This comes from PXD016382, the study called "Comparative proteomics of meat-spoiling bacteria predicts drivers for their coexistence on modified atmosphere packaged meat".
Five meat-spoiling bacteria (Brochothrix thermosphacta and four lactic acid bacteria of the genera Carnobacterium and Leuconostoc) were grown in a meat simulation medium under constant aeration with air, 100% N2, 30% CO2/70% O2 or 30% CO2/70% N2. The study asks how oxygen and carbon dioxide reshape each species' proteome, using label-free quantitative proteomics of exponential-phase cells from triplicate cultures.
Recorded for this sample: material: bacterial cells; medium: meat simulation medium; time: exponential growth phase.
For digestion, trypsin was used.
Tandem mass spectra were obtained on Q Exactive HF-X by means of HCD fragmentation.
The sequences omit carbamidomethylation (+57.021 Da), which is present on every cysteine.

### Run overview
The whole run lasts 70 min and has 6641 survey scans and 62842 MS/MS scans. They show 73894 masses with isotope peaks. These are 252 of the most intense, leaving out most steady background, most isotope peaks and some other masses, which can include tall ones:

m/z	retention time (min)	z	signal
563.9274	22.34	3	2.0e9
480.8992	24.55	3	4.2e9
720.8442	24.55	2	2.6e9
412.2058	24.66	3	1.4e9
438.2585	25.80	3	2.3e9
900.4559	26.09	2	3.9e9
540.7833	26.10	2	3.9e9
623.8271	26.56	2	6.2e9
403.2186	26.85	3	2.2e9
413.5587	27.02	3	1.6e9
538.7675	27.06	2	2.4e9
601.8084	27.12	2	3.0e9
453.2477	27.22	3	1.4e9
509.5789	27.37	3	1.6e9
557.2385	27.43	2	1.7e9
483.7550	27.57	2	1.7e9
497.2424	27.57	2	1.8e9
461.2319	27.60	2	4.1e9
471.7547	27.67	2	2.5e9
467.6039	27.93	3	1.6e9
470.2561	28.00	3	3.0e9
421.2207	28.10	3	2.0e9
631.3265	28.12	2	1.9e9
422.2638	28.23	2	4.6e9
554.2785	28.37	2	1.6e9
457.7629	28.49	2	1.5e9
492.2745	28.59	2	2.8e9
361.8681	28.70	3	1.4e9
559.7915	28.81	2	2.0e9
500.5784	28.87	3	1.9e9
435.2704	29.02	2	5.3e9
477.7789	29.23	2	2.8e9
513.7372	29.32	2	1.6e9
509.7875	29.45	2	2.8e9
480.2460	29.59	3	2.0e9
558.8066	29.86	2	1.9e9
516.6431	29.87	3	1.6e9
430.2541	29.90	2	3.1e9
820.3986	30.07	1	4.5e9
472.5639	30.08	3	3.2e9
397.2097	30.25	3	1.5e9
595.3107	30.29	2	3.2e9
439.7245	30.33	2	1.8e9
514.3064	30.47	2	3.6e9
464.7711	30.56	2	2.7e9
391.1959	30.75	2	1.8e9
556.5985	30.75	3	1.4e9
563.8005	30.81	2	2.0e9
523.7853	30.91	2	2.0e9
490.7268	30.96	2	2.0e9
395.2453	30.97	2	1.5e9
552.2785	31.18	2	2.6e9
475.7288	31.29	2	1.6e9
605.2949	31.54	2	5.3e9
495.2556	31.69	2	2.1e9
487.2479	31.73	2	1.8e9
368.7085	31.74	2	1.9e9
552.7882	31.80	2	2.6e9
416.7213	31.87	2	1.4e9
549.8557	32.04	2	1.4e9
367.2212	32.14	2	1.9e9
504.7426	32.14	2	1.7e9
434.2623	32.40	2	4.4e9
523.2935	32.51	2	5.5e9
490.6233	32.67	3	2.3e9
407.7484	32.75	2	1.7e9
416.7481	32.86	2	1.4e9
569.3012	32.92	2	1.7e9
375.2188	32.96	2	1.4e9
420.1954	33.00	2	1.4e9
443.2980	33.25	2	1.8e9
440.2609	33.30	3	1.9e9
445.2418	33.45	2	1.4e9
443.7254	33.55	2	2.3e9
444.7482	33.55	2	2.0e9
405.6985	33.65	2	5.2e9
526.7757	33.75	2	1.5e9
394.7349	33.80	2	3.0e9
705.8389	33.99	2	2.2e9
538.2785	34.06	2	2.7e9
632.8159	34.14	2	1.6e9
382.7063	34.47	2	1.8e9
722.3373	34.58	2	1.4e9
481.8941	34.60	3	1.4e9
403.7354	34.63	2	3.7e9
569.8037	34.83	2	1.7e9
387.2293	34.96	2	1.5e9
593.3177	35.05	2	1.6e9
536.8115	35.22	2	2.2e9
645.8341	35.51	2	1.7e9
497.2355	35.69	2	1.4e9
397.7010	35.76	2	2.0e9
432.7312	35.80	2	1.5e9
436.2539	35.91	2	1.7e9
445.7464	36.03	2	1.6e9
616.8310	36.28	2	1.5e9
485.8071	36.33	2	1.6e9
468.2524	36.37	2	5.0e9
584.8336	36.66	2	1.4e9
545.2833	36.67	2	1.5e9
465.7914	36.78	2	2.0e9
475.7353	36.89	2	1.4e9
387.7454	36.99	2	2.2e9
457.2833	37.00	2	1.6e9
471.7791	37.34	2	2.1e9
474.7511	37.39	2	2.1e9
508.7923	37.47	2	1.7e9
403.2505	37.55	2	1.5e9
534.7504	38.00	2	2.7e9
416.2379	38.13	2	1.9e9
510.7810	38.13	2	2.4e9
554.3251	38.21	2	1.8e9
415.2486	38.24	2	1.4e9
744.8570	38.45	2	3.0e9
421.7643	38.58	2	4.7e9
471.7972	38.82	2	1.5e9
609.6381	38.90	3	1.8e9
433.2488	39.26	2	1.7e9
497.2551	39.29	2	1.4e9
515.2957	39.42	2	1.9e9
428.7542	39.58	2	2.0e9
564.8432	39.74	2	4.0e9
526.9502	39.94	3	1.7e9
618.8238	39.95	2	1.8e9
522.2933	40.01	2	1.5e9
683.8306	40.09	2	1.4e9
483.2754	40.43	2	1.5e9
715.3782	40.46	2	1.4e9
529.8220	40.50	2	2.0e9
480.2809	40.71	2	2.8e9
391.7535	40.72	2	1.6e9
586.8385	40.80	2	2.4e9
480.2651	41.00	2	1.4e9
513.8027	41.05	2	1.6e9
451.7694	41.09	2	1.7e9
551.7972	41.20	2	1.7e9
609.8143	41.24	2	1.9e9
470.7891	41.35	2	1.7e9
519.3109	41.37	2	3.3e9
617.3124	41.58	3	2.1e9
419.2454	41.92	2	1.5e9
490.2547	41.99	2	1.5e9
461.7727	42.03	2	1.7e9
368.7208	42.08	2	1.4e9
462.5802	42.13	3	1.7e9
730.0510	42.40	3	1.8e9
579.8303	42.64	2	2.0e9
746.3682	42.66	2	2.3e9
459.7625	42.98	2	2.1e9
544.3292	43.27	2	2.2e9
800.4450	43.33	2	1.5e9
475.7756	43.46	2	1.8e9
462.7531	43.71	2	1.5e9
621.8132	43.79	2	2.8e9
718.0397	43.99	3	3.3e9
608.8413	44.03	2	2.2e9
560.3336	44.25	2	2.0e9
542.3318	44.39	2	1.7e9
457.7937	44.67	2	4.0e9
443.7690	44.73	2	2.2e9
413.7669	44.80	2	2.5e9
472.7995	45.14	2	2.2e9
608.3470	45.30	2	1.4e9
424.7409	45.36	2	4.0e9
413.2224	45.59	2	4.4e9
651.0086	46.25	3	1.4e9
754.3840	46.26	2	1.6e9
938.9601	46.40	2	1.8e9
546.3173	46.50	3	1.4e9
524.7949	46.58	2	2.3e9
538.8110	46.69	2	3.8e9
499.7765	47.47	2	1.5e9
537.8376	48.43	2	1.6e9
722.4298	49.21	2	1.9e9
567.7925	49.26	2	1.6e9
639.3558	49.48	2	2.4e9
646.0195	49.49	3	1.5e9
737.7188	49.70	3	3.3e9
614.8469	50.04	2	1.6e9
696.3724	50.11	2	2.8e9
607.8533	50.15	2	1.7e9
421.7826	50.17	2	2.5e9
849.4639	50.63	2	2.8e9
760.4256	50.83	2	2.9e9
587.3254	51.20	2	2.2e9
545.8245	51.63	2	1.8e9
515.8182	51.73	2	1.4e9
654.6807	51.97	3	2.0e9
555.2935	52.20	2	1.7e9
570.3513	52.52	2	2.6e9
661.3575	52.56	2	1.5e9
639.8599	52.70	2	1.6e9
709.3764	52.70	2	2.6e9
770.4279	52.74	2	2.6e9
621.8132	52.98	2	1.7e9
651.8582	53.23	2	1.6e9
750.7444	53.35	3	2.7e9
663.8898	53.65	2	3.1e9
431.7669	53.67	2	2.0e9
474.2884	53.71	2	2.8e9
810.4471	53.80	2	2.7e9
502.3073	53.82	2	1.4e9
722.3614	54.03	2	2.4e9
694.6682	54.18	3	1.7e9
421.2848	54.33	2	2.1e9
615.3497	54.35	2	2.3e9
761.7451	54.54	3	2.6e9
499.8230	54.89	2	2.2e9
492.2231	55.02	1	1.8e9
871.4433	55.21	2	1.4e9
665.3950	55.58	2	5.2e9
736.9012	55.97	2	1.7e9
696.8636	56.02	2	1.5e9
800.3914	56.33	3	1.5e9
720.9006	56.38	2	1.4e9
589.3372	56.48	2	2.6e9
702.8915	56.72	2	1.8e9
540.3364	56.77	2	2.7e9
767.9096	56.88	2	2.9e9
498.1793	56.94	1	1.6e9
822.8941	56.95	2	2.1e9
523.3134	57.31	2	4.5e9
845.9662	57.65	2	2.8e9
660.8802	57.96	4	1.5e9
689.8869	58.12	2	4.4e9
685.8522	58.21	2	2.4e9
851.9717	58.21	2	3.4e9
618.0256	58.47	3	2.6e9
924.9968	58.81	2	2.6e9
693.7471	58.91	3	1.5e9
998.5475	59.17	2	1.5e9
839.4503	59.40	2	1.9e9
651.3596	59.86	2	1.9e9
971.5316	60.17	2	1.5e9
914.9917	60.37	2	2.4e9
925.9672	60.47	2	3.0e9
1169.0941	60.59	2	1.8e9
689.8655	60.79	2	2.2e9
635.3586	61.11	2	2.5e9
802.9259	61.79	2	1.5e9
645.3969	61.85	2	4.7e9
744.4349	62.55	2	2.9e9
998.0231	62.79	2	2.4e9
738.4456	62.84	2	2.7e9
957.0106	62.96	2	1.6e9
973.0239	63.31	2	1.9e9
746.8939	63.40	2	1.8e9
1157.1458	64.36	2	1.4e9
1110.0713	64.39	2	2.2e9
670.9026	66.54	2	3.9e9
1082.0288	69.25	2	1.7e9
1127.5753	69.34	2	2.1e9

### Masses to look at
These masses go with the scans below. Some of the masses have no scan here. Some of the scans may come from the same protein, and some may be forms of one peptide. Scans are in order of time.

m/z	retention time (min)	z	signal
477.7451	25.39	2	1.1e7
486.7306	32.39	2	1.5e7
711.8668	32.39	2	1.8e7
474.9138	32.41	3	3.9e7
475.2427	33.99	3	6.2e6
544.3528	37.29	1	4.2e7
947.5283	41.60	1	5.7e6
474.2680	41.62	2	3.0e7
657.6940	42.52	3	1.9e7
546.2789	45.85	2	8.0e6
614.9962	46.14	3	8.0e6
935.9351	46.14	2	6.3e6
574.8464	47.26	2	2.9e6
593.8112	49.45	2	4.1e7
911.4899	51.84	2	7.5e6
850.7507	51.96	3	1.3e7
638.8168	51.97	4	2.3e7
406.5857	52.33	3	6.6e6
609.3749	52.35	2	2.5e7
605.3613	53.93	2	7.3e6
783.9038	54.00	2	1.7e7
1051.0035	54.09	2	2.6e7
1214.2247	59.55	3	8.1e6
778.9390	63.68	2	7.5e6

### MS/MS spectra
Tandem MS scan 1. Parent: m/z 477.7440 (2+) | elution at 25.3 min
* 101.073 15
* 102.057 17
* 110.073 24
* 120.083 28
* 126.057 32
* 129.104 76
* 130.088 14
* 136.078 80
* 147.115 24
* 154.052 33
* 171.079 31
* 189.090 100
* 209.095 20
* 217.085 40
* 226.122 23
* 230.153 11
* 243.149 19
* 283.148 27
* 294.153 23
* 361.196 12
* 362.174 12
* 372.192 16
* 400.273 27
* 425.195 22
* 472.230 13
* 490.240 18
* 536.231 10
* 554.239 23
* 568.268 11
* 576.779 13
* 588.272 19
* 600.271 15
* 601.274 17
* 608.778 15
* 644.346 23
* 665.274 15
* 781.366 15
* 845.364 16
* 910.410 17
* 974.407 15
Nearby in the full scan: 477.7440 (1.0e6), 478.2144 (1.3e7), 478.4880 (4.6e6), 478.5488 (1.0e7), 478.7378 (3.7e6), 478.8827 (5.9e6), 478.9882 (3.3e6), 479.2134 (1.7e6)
Assignment: FYEDPKR (moderate, 80%)
Explained peaks: 400.27 is y3 | 644.35 is y5 | 283.15 is a2 | 120.08 is imm(F) | 136.08 is imm(Y)

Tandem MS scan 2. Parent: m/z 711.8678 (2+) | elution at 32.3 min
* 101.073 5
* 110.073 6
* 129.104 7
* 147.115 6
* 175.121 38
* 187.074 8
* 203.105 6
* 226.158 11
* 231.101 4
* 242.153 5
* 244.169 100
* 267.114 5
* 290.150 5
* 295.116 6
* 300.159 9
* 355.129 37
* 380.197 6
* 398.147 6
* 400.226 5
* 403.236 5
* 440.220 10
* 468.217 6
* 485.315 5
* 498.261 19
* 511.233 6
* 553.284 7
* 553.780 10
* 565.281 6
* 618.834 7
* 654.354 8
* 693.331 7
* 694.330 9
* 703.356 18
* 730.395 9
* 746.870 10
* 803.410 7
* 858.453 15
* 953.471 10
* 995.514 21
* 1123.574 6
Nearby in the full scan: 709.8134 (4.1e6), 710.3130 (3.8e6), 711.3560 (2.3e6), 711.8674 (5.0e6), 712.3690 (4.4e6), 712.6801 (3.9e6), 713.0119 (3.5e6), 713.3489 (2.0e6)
Assignment: DALQHQNNVLDR (very strong, 99%)
Explained peaks: 175.12 is y1 | 290.15 is y2 | 403.24 is y3 | 730.40 is y6 | 858.45 is y7 | 995.51 is y8 | 498.26 is y8++ | 1123.57 is y9 | 618.83 is y10++ | 654.35 is y11++ | 187.07 is b2 | 300.16 is b3 | 565.28 is b5 | 553.28 is y9-H2O++ | 553.78 is y9-NH3++ | 703.36 is prec-NH3++ | 242.15 is int. LQ | 101.07 is imm(Q) | 110.07 is imm(H)

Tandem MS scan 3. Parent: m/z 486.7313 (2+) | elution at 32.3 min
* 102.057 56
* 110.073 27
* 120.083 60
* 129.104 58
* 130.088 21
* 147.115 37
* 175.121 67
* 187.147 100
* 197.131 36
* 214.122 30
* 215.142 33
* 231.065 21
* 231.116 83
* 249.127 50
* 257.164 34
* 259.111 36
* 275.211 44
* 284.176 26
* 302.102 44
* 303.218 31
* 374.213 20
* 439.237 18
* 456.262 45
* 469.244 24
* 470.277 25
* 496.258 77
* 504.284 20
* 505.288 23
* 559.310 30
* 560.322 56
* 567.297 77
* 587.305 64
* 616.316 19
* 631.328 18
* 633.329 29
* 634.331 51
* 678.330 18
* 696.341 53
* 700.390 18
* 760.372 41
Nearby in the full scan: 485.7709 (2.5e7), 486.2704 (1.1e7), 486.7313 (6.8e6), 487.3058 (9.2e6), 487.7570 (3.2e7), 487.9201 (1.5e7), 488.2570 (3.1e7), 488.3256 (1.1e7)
Assignment: EFEAGTYR (very strong, 99%)
Explained peaks: 175.12 is y1 | 439.24 is y3 | 496.26 is y4 | 567.30 is y5 | 696.34 is y6 | 678.33 is y6-H2O | 259.11 is b2-H2O | 102.06 is a1 | 249.13 is a2 | 120.08 is imm(F)

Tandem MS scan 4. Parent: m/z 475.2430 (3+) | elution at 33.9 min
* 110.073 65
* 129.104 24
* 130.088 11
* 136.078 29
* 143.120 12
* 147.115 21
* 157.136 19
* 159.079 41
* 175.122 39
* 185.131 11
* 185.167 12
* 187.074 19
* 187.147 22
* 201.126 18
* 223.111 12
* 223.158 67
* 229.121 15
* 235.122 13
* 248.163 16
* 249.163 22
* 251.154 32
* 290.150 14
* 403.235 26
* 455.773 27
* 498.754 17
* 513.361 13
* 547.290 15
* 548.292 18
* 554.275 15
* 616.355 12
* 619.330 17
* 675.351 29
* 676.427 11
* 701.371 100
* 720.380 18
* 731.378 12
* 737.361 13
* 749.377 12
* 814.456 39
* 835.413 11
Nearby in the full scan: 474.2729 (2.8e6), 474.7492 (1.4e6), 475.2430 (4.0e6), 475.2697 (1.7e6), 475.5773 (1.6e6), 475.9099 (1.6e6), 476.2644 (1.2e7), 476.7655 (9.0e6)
Against scan 2, this peptide measures about 0.99 Da heavier. Recurring here: scan 2's b2, y1, y2 and y3. Moved by the same mass, divided by the ion's charge: that scan's y6 to 731.38, y8++ to 498.75, y10++ to 619.33.
Assignment: DALQHQN(+0.98)NVLDR (strong, 90%); alternatively DALQHQNN(+0.98)VLDR (very weak, 5%)
Explained peaks (first sequence): 175.12 is y1 | 290.15 is y2 | 403.24 is y3 | 616.36 is y5 | 731.38 is y6 | 498.75 is y8++ | 619.33 is y10++ | 187.07 is b2 | 554.28 is y9-NH3++ | 159.08 is a2 | 110.07 is imm(H)

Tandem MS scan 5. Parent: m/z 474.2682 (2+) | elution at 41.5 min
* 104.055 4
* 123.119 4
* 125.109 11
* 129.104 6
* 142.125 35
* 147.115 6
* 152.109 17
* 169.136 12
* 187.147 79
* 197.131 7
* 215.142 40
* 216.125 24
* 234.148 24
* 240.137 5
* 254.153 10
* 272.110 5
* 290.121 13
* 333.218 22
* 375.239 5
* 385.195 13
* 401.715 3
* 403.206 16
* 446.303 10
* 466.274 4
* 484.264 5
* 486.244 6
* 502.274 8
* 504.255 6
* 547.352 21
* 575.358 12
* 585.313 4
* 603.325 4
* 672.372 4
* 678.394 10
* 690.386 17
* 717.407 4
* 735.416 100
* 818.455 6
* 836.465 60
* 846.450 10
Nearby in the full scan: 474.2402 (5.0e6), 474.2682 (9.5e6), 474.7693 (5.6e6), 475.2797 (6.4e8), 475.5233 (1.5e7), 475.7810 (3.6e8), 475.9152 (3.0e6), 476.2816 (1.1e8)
Assignment: GSLDTVLSR (strong, 90%)
Explained peaks: 375.24 is y3 | 575.36 is y5 | 690.39 is y6 | 672.37 is y6-H2O | 240.14 is b3-H2O

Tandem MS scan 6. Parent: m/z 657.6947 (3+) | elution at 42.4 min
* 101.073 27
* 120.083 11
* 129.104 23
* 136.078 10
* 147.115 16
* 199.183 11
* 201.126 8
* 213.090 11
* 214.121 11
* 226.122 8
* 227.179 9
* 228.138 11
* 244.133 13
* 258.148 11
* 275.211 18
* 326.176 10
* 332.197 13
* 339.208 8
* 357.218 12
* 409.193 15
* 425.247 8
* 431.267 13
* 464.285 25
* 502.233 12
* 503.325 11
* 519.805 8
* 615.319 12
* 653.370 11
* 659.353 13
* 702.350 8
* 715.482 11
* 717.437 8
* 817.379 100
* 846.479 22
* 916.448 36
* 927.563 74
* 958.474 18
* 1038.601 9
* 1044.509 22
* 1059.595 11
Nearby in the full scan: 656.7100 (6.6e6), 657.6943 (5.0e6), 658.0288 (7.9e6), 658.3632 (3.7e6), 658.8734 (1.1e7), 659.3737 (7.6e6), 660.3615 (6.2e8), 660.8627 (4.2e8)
Assignment: TREDISDVQPDLVLDKK (very strong, 99%)
Explained peaks: 147.12 is y1 | 275.21 is y2 | 503.33 is y4 | 715.48 is y6 | 927.56 is y8 | 464.29 is y8++ | 502.23 is b4 | 615.32 is b5 | 702.35 is b6 | 817.38 is b7 | 409.19 is b7++ | 916.45 is b8 | 1044.51 is b9 | 129.10 is y1-H2O | 1038.60 is y9-NH3 | 519.81 is y9-NH3++ | 201.13 is int. IS | 213.09 is int. PD | 226.12 is int. QP | 228.14 is int. VQ | 244.13 is int. DK | 326.18 is int. PDL | 357.22 is int. LDK | 425.25 is int. PDLV | 101.07 is imm(Q)

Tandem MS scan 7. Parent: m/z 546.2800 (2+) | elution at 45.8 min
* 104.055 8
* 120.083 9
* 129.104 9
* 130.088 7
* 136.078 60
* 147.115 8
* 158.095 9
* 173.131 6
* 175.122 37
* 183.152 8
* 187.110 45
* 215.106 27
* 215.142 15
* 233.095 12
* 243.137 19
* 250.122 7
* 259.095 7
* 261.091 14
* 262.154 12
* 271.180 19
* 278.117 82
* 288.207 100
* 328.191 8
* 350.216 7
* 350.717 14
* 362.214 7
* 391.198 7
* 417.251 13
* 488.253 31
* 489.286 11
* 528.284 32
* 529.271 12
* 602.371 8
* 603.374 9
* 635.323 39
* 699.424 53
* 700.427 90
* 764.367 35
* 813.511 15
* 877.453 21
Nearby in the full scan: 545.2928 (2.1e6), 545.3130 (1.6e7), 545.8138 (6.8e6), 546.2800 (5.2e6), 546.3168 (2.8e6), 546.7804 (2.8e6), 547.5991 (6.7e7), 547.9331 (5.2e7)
Assignment: DVIEFPESR (very strong, 99%)
Explained peaks: 175.12 is y1 | 262.15 is y2 | 391.20 is y3 | 488.25 is y4 | 635.32 is y5 | 764.37 is y6 | 877.45 is y7 | 215.11 is b2 | 328.19 is b3 | 158.10 is y1-NH3 | 187.11 is a2 | 120.08 is imm(F)

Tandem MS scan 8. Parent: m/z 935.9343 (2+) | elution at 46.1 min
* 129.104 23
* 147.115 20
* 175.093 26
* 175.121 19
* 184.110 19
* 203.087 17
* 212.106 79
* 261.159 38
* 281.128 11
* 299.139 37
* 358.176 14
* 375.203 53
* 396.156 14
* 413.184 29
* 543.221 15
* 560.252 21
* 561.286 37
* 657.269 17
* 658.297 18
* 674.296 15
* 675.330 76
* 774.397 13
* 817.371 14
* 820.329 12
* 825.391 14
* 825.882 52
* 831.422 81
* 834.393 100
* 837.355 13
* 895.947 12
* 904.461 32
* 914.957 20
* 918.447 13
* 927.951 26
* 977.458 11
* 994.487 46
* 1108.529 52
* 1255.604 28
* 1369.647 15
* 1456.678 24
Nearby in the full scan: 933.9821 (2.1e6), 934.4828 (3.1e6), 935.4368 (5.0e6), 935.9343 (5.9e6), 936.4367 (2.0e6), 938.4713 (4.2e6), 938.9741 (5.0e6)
Assignment: MAPNSNFNYGVNWNNK at M+1 (very strong, 99%)
Explained peaks: 147.12 is y1 | 261.16 is y2 | 375.20 is y3 | 561.29 is y4 | 675.33 is y5 | 774.40 is y6 | 831.42 is y7 | 994.49 is y8 | 1108.53 is y9 | 1255.60 is y10 | 1369.65 is y11 | 1456.68 is y12 | 834.39 is y14++ | 203.09 is b2 | 129.10 is y1-H2O | 358.18 is y3-NH3 | 658.30 is y5-NH3 | 977.46 is y8-NH3 | 825.39 is y14-H2O++ | 825.88 is y14-NH3++ | 175.09 is a2 | 184.11 is int. PN-CO | 212.11 is int. PN | 281.13 is int. PNS-H2O | 299.14 is int. PNS | 413.18 is int. PNSN | 560.25 is int. PNSNF | 674.30 is int. PNSNFN

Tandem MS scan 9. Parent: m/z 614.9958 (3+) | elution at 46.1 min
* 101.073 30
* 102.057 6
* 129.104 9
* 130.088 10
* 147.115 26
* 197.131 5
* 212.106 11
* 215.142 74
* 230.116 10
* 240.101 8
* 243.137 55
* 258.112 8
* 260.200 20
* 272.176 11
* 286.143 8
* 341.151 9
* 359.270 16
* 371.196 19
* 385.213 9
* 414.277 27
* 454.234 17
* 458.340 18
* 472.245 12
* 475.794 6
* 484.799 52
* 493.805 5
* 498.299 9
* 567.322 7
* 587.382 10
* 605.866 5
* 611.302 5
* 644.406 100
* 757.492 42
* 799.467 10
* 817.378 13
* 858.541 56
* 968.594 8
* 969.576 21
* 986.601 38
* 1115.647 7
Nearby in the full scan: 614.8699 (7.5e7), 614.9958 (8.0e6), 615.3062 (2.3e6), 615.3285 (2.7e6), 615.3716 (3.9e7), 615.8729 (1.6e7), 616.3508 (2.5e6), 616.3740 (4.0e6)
Against scan 6, the neutral mass is about 128.10 Da lighter. Recurring here: scan 6's b7 and y1. Moved by the same mass: that scan's y6 to 587.38 (y5 here), y8 to 799.47 (y7 here).
Assignment: TREDISDVQPDLVLDK (strong, 90%)
Explained peaks: 147.12 is y1 | 587.38 is y5 | 799.47 is y7 | 817.38 is b7 | 130.09 is y1-NH3

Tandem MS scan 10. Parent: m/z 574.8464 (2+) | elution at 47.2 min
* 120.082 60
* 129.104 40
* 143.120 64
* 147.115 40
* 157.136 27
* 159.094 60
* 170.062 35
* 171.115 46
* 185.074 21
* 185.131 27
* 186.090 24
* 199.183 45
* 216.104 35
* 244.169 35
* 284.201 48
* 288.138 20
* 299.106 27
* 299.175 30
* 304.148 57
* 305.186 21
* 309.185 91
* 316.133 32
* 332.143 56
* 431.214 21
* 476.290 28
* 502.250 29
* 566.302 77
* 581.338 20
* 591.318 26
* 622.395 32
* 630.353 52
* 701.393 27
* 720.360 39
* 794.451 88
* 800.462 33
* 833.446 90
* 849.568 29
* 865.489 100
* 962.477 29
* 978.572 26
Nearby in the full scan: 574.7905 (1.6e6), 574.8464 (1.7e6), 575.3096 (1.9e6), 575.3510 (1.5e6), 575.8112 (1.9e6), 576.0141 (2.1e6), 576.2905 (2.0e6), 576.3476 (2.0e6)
Assignment: GIIAGGVYLSAK (very strong, 99%)
Explained peaks: 147.12 is y1 | 305.19 is y3 | 581.34 is y5 | 794.45 is y8 | 865.49 is y9 | 978.57 is y10 | 171.12 is b2 | 284.20 is b3 | 129.10 is y1-H2O | 143.12 is a2 | 186.09 is int. AGG | 299.18 is int. IAGG

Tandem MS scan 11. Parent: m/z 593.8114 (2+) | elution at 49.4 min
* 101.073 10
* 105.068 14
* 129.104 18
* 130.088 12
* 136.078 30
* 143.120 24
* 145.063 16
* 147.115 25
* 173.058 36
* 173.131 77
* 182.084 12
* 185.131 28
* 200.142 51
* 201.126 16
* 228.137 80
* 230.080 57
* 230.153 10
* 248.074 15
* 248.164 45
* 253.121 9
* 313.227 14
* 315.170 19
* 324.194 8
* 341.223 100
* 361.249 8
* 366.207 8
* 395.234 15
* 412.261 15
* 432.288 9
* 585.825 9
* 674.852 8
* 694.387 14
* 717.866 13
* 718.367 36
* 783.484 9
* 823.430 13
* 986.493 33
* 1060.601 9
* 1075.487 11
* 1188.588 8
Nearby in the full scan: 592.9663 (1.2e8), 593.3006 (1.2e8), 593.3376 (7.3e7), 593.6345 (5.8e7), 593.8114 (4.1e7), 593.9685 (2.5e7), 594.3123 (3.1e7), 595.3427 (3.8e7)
Assignment: SIYEDALFTK (very strong, 99%)
Explained peaks: 147.12 is y1 | 248.16 is y2 | 395.23 is y3 | 694.39 is y6 | 823.43 is y7 | 986.49 is y8 | 201.13 is b2 | 129.10 is y1-H2O | 130.09 is y1-NH3 | 230.15 is y2-H2O | 173.13 is a2 | 136.08 is imm(Y)
Probable second peptide in the scan: DGGLSCQFEHTLAITK (3+), giving 173.06 is b2 | 230.08 is b3 | 361.25 is y3 | 432.29 is y4 | 783.48 is y7

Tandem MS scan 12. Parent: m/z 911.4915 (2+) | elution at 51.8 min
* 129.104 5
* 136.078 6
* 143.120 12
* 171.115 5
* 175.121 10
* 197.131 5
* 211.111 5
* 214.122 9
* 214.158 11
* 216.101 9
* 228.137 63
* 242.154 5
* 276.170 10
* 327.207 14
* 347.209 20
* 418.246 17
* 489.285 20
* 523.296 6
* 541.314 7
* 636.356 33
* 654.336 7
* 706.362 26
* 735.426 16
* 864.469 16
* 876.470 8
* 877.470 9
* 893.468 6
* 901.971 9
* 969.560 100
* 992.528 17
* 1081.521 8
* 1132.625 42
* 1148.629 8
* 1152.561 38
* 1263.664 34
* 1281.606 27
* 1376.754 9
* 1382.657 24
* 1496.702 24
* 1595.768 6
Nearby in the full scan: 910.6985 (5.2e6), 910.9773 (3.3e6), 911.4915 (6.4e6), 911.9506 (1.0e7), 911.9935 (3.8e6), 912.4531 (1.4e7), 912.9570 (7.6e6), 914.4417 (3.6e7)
Assignment: VGTSTLMYPTGAINLQR (strong, 90%)
Explained peaks: 175.12 is y1 | 969.56 is y9 | 1132.63 is y10 | 1263.66 is y11 | 1376.75 is y12 | 129.10 is a2 | 242.15 is int. GAI | 136.08 is imm(Y)
Probable second peptide in the scan: INVNTECQEVFAAATR (2+), giving 228.14 is b2 | 276.17 is y2 | 327.21 is b3 | 347.21 is y3 | 418.25 is y4 | 489.29 is y5 | 636.36 is y6 | 735.43 is y7 | 864.47 is y8 | 992.53 is y9 | 1152.56 is y10 | 1281.61 is y11 | 1382.66 is y12 | 1496.70 is y13 | 1595.77 is y14

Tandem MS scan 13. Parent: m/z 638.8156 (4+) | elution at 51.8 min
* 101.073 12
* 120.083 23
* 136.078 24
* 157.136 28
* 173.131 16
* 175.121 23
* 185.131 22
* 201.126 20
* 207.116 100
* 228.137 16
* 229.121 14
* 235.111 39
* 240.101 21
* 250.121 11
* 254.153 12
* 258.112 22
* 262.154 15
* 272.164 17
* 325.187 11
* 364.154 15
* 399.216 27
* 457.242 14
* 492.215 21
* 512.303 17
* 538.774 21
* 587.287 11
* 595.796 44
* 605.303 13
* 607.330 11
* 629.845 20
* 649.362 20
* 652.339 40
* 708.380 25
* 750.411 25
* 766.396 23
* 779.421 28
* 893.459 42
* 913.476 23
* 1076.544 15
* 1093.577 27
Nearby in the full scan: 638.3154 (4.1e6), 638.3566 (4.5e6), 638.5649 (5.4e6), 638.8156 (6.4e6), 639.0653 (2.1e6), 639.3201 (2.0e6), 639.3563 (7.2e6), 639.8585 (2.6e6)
Assignment: SFEQIDGNQDLLNYYTHLHSR at M+2 (strong, 95%)
Explained peaks: 175.12 is y1 | 262.15 is y2 | 399.22 is y3 | 512.30 is y4 | 649.36 is y5 | 325.19 is y5++ | 750.41 is y6 | 913.48 is y7 | 457.24 is y7++ | 1076.54 is y8 | 538.77 is y8++ | 595.80 is y9++ | 652.34 is y10++ | 766.40 is y12++ | 235.11 is b2 | 364.15 is b3 | 492.22 is b4 | 605.30 is b5 | 587.29 is b5-H2O | 207.12 is a2 | 201.13 is int. ID-CO | 228.14 is int. LN | 229.12 is int. ID | 240.10 is int. EQ-H2O | 258.11 is int. EQ | 101.07 is imm(Q) | 120.08 is imm(F) | 136.08 is imm(Y)

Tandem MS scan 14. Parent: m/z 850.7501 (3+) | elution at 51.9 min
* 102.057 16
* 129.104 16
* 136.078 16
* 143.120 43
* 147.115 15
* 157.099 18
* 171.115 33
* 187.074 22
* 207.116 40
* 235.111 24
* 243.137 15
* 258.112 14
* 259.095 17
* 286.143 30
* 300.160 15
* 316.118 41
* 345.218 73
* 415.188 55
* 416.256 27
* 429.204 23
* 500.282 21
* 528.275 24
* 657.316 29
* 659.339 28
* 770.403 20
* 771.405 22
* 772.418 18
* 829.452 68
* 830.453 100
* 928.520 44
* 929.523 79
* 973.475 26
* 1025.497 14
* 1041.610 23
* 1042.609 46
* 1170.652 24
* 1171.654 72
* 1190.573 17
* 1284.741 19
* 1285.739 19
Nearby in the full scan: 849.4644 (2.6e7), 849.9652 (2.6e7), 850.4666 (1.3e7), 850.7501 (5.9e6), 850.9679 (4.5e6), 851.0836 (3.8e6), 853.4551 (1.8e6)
Assignment: SFEQIDGNQDLLNYYTHLHSR (weak, 60%)
Explained peaks: 1190.57 is y9 | 973.48 is y16++ | 235.11 is b2 | 207.12 is a2 | 136.08 is imm(Y)

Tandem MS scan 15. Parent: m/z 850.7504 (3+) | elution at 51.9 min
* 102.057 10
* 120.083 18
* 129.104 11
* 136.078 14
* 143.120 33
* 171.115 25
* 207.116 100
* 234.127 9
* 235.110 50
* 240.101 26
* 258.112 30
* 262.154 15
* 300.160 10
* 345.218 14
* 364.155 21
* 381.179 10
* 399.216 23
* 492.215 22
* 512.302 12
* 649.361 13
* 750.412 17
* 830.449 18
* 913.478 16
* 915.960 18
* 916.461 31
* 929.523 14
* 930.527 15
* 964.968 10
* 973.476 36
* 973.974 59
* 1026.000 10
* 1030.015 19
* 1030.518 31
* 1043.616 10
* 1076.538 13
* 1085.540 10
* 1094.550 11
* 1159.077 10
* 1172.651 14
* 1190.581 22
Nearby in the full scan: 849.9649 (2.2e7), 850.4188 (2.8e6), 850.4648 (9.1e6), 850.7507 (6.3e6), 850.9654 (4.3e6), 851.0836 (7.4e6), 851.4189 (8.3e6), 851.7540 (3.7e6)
Assignment: SFEQIDGNQDLLNYYTHLHSR (very strong, 99%)
Explained peaks: 262.15 is y2 | 399.22 is y3 | 512.30 is y4 | 649.36 is y5 | 750.41 is y6 | 913.48 is y7 | 1076.54 is y8 | 1190.58 is y9 | 915.96 is y15++ | 973.48 is y16++ | 1030.02 is y17++ | 235.11 is b2 | 364.16 is b3 | 492.22 is b4 | 964.97 is y16-NH3++ | 1085.54 is y18-NH3++ | 207.12 is a2 | 240.10 is int. EQ-H2O | 258.11 is int. EQ | 102.06 is imm(E) | 120.08 is imm(F) | 136.08 is imm(Y) | 916.46 is y15++ 13C | 973.97 is y16++ 13C | 1030.52 is y17++ 13C

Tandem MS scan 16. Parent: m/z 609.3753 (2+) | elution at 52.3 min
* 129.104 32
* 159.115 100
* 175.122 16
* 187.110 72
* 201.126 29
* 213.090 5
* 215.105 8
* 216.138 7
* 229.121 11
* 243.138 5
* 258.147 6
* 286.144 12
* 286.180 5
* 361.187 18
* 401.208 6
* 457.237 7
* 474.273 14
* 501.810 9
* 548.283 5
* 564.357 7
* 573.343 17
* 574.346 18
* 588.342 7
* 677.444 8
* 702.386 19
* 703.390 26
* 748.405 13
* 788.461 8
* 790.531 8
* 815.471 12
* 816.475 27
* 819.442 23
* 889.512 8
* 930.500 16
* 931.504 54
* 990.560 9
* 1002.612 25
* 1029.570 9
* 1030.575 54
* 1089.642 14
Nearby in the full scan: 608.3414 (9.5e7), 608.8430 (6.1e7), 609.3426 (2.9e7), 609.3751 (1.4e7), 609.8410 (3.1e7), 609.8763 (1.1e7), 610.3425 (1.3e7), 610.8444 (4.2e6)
Assignment: KSPDLLIYLR (strong, 90%)
Explained peaks: 175.12 is y1 | 564.36 is y4 | 677.44 is y5 | 790.53 is y6 | 1002.61 is y8 | 501.81 is y8++ | 1089.64 is y9 | 216.14 is b2

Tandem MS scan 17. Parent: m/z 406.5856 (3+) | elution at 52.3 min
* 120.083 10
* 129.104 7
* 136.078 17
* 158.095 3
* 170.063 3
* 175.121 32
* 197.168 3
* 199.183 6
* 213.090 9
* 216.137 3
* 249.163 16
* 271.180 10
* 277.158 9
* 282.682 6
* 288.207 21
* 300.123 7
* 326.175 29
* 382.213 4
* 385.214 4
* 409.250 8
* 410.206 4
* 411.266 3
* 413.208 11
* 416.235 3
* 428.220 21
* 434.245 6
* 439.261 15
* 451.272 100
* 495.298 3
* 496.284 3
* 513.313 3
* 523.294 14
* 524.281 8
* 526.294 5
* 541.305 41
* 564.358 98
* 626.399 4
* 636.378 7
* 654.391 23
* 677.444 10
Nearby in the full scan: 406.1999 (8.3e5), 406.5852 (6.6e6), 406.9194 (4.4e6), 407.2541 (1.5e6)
The same neutral mass as scan 16, in a different charge state and at about the same time. The peaks in common include that scan's b2, y1, y4 and y5.
Assignment: KSPDLLIYLR (very strong, 99%)
Explained peaks: 175.12 is y1 | 288.21 is y2 | 451.27 is y3 | 564.36 is y4 | 282.68 is y4++ | 677.44 is y5 | 216.14 is b2 | 428.22 is b4 | 541.31 is b5 | 654.39 is b6 | 158.10 is y1-NH3 | 271.18 is y2-NH3 | 434.25 is y3-NH3 | 410.21 is b4-H2O | 523.29 is b5-H2O | 524.28 is b5-NH3 | 636.38 is b6-H2O | 513.31 is b9-H2O++ | 626.40 is a6 | 213.09 is int. PD | 249.16 is int. IY-CO | 277.16 is int. IY | 300.12 is int. SPD | 326.18 is int. PDL | 413.21 is int. SPDL | 439.26 is int. PDLL | 136.08 is imm(Y)

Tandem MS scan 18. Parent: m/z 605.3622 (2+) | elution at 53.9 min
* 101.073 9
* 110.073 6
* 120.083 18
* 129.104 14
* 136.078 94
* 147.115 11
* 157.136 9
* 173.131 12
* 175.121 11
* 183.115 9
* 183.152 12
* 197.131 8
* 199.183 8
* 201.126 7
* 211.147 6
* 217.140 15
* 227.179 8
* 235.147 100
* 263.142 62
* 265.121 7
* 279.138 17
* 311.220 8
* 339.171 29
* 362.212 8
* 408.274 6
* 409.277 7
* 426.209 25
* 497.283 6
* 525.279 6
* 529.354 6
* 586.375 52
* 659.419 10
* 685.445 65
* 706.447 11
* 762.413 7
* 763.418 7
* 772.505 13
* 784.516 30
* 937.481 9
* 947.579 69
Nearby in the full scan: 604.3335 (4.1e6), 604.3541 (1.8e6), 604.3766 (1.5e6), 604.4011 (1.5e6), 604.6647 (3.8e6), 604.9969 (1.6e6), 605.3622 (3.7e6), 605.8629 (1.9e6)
Assignment: YVYVVGIQLR (very strong, 99%)
Explained peaks: 175.12 is y1 | 529.35 is y4 | 586.38 is y5 | 685.45 is y6 | 784.52 is y7 | 947.58 is y8 | 263.14 is b2 | 426.21 is b3 | 525.28 is b4 | 235.15 is a2 | 497.28 is a4 | 362.21 is int. VYV | 101.07 is imm(Q) | 136.08 is imm(Y)

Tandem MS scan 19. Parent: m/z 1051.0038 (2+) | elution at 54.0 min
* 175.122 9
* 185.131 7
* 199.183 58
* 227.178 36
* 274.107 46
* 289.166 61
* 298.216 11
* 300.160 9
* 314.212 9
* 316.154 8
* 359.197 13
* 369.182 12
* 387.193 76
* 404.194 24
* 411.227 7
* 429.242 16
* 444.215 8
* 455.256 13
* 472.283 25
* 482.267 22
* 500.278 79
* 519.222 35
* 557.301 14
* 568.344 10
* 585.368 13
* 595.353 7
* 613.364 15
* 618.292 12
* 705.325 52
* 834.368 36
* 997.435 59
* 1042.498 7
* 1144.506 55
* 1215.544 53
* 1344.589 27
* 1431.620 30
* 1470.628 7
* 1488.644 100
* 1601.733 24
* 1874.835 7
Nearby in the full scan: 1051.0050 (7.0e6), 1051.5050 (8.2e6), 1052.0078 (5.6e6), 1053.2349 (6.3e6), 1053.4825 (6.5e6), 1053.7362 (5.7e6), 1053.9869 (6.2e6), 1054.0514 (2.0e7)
Assignment: LISDALGSEAFYESVDDNR (very strong, 99%)
Explained peaks: 175.12 is y1 | 289.17 is y2 | 404.19 is y3 | 519.22 is y4 | 618.29 is y5 | 705.33 is y6 | 834.37 is y7 | 997.44 is y8 | 1144.51 is y9 | 1215.54 is y10 | 1344.59 is y11 | 1431.62 is y12 | 1488.64 is y13 | 1601.73 is y14 | 1874.84 is y17 | 227.18 is b2 | 314.21 is b3 | 429.24 is b4 | 500.28 is b5 | 613.36 is b6 | 1470.63 is y13-H2O | 411.23 is b4-H2O | 482.27 is b5-H2O | 595.35 is b6-H2O | 199.18 is a2 | 472.28 is a5 | 585.37 is a6 | 1042.50 is prec-NH3++ | 185.13 is int. AL | 274.11 is int. SDA | 300.16 is int. DAL | 316.15 is int. ISD | 387.19 is int. ISDA

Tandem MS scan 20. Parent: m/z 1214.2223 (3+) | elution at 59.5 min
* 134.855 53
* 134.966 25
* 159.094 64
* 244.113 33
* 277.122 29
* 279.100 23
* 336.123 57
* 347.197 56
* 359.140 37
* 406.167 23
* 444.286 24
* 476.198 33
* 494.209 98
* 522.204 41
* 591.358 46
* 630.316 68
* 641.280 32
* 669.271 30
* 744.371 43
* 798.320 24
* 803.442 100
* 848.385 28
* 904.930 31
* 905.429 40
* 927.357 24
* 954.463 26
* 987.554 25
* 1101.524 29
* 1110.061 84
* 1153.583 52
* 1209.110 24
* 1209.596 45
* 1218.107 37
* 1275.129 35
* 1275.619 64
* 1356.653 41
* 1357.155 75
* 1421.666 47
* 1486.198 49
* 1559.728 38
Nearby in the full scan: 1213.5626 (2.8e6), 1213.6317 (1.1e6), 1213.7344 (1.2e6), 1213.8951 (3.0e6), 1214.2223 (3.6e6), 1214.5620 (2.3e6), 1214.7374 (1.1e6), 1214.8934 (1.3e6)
Assignment: YDGWFEEYDQ(+0.98)SPTLVIDIDNHDLENPADAEK at M+1 (strong, 90%)
Explained peaks: 347.20 is y3 | 630.32 is y6 | 744.37 is y7 | 1101.52 is y10 | 848.39 is y15++ | 904.93 is y16++ | 954.46 is y17++ | 1110.06 is y20++ | 1153.58 is y21++ | 1218.11 is y22++ | 1275.62 is y23++ | 1357.16 is y24++ | 1421.67 is y25++ | 1486.20 is y26++ | 1559.73 is y27++ | 279.10 is b2 | 336.12 is b3 | 522.20 is b4 | 669.27 is b5 | 798.32 is b6 | 927.36 is b7 | 1209.60 is y22-NH3++ | 494.21 is a4 | 641.28 is a5 | 244.11 is int. GW | 277.12 is int. FE | 359.14 is int. DGW | 406.17 is int. FEE | 159.09 is imm(W) | 905.43 is y16++ 13C

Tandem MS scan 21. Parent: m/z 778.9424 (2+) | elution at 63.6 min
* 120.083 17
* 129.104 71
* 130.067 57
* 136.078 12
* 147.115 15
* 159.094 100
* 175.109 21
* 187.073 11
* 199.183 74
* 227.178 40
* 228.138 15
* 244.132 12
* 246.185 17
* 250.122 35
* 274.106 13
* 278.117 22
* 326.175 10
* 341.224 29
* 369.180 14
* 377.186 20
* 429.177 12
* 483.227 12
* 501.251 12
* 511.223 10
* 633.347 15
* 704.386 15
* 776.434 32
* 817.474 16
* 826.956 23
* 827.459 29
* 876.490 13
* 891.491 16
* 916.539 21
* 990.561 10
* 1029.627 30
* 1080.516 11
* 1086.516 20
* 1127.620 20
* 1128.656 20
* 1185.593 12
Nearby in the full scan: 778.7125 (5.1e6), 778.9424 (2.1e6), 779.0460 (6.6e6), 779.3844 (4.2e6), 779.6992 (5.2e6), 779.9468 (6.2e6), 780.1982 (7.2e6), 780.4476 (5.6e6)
Assignment: GADNAVIVLAGMIGAGK (strong, 90%)
Explained peaks: 147.12 is y1 | 633.35 is y7 | 704.39 is y8 | 817.47 is y9 | 916.54 is y10 | 1029.63 is y11 | 429.18 is b5 | 129.10 is y1-H2O | 511.22 is b6-NH3

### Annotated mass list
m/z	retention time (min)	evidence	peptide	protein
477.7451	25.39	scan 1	FYEDPKR (uncertain)	Deoxynucleoside kinase (A0AAW9JTM2), if the peptide is right
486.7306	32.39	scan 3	EFEAGTYR	DUF916 and DUF3324 domain-containing protein (A0AAW9K1H4)
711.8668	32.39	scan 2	DALQHQNNVLDR	Deoxynucleoside kinase (A0AAW9JTM2)
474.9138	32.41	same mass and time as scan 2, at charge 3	DALQHQNNVLDR	Deoxynucleoside kinase (A0AAW9JTM2)
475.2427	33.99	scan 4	DALQHQN(+0.98)NVLDR (site uncertain)	Deoxynucleoside kinase (A0AAW9JTM2)
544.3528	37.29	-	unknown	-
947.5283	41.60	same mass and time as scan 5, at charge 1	GSLDTVLSR	Deoxynucleoside kinase (A0AAW9JTM2)
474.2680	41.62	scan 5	GSLDTVLSR	Deoxynucleoside kinase (A0AAW9JTM2)
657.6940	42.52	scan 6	TREDISDVQPDLVLDKK	DUF916 and DUF3324 domain-containing protein (A0AAW9K1H4)
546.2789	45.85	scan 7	DVIEFPESR	proB
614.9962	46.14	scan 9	TREDISDVQPDLVLDK	DUF916 and DUF3324 domain-containing protein (A0AAW9K1H4)
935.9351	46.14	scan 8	MAPNSNFNYGVNWNNK at M+1	DUF916 and DUF3324 domain-containing protein (A0AAW9K1H4)
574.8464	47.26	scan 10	GIIAGGVYLSAK	DUF916 and DUF3324 domain-containing protein (A0AAW9K1H4)
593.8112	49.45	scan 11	SIYEDALFTK	Deoxynucleoside kinase (A0AAW9JTM2)
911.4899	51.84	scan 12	VGTSTLMYPTGAINLQR	proB
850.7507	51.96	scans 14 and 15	SFEQIDGNQDLLNYYTHLHSR	Deoxynucleoside kinase (A0AAW9JTM2)
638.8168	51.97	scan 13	SFEQIDGNQDLLNYYTHLHSR at M+2	Deoxynucleoside kinase (A0AAW9JTM2)
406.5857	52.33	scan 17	KSPDLLIYLR	Deoxynucleoside kinase (A0AAW9JTM2)
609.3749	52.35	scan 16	KSPDLLIYLR	Deoxynucleoside kinase (A0AAW9JTM2)
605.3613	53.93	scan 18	YVYVVGIQLR	DUF916 and DUF3324 domain-containing protein (A0AAW9K1H4)
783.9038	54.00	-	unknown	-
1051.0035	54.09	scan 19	LISDALGSEAFYESVDDNR	Deoxynucleoside kinase (A0AAW9JTM2)
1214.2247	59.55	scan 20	YDGWFEEYDQ(+0.98)SPTLVIDIDNHDLENPADAEK at M+1	Deoxynucleoside kinase (A0AAW9JTM2)
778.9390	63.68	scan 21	GADNAVIVLAGMIGAGK	Deoxynucleoside kinase (A0AAW9JTM2)

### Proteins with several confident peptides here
- Scans 2, 4, 5, 11, 13, 15, 16, 17, 19, 20 and 21: 8 peptides of Deoxynucleoside kinase (RAK27_08135, A0AAW9JTM2). These scans cover residues 3-19, 25-43, 73-94, 127-145 and 152-203 of its 216 residues. Scans 1 and 14 may belong here too.
- Scans 3, 6, 8, 9, 10 and 18: 6 peptides of DUF916 and DUF3324 domain-containing protein (RAK27_13030, A0AAW9K1H4). These scans cover residues 143-154, 173-199 and 252-275 of its 378 residues.
- Scans 7 and 12: 2 peptides of Glutamate 5-kinase (proB, A0AAW9JWM8). These scans cover residues 19-35 and 114-122 of its 272 residues.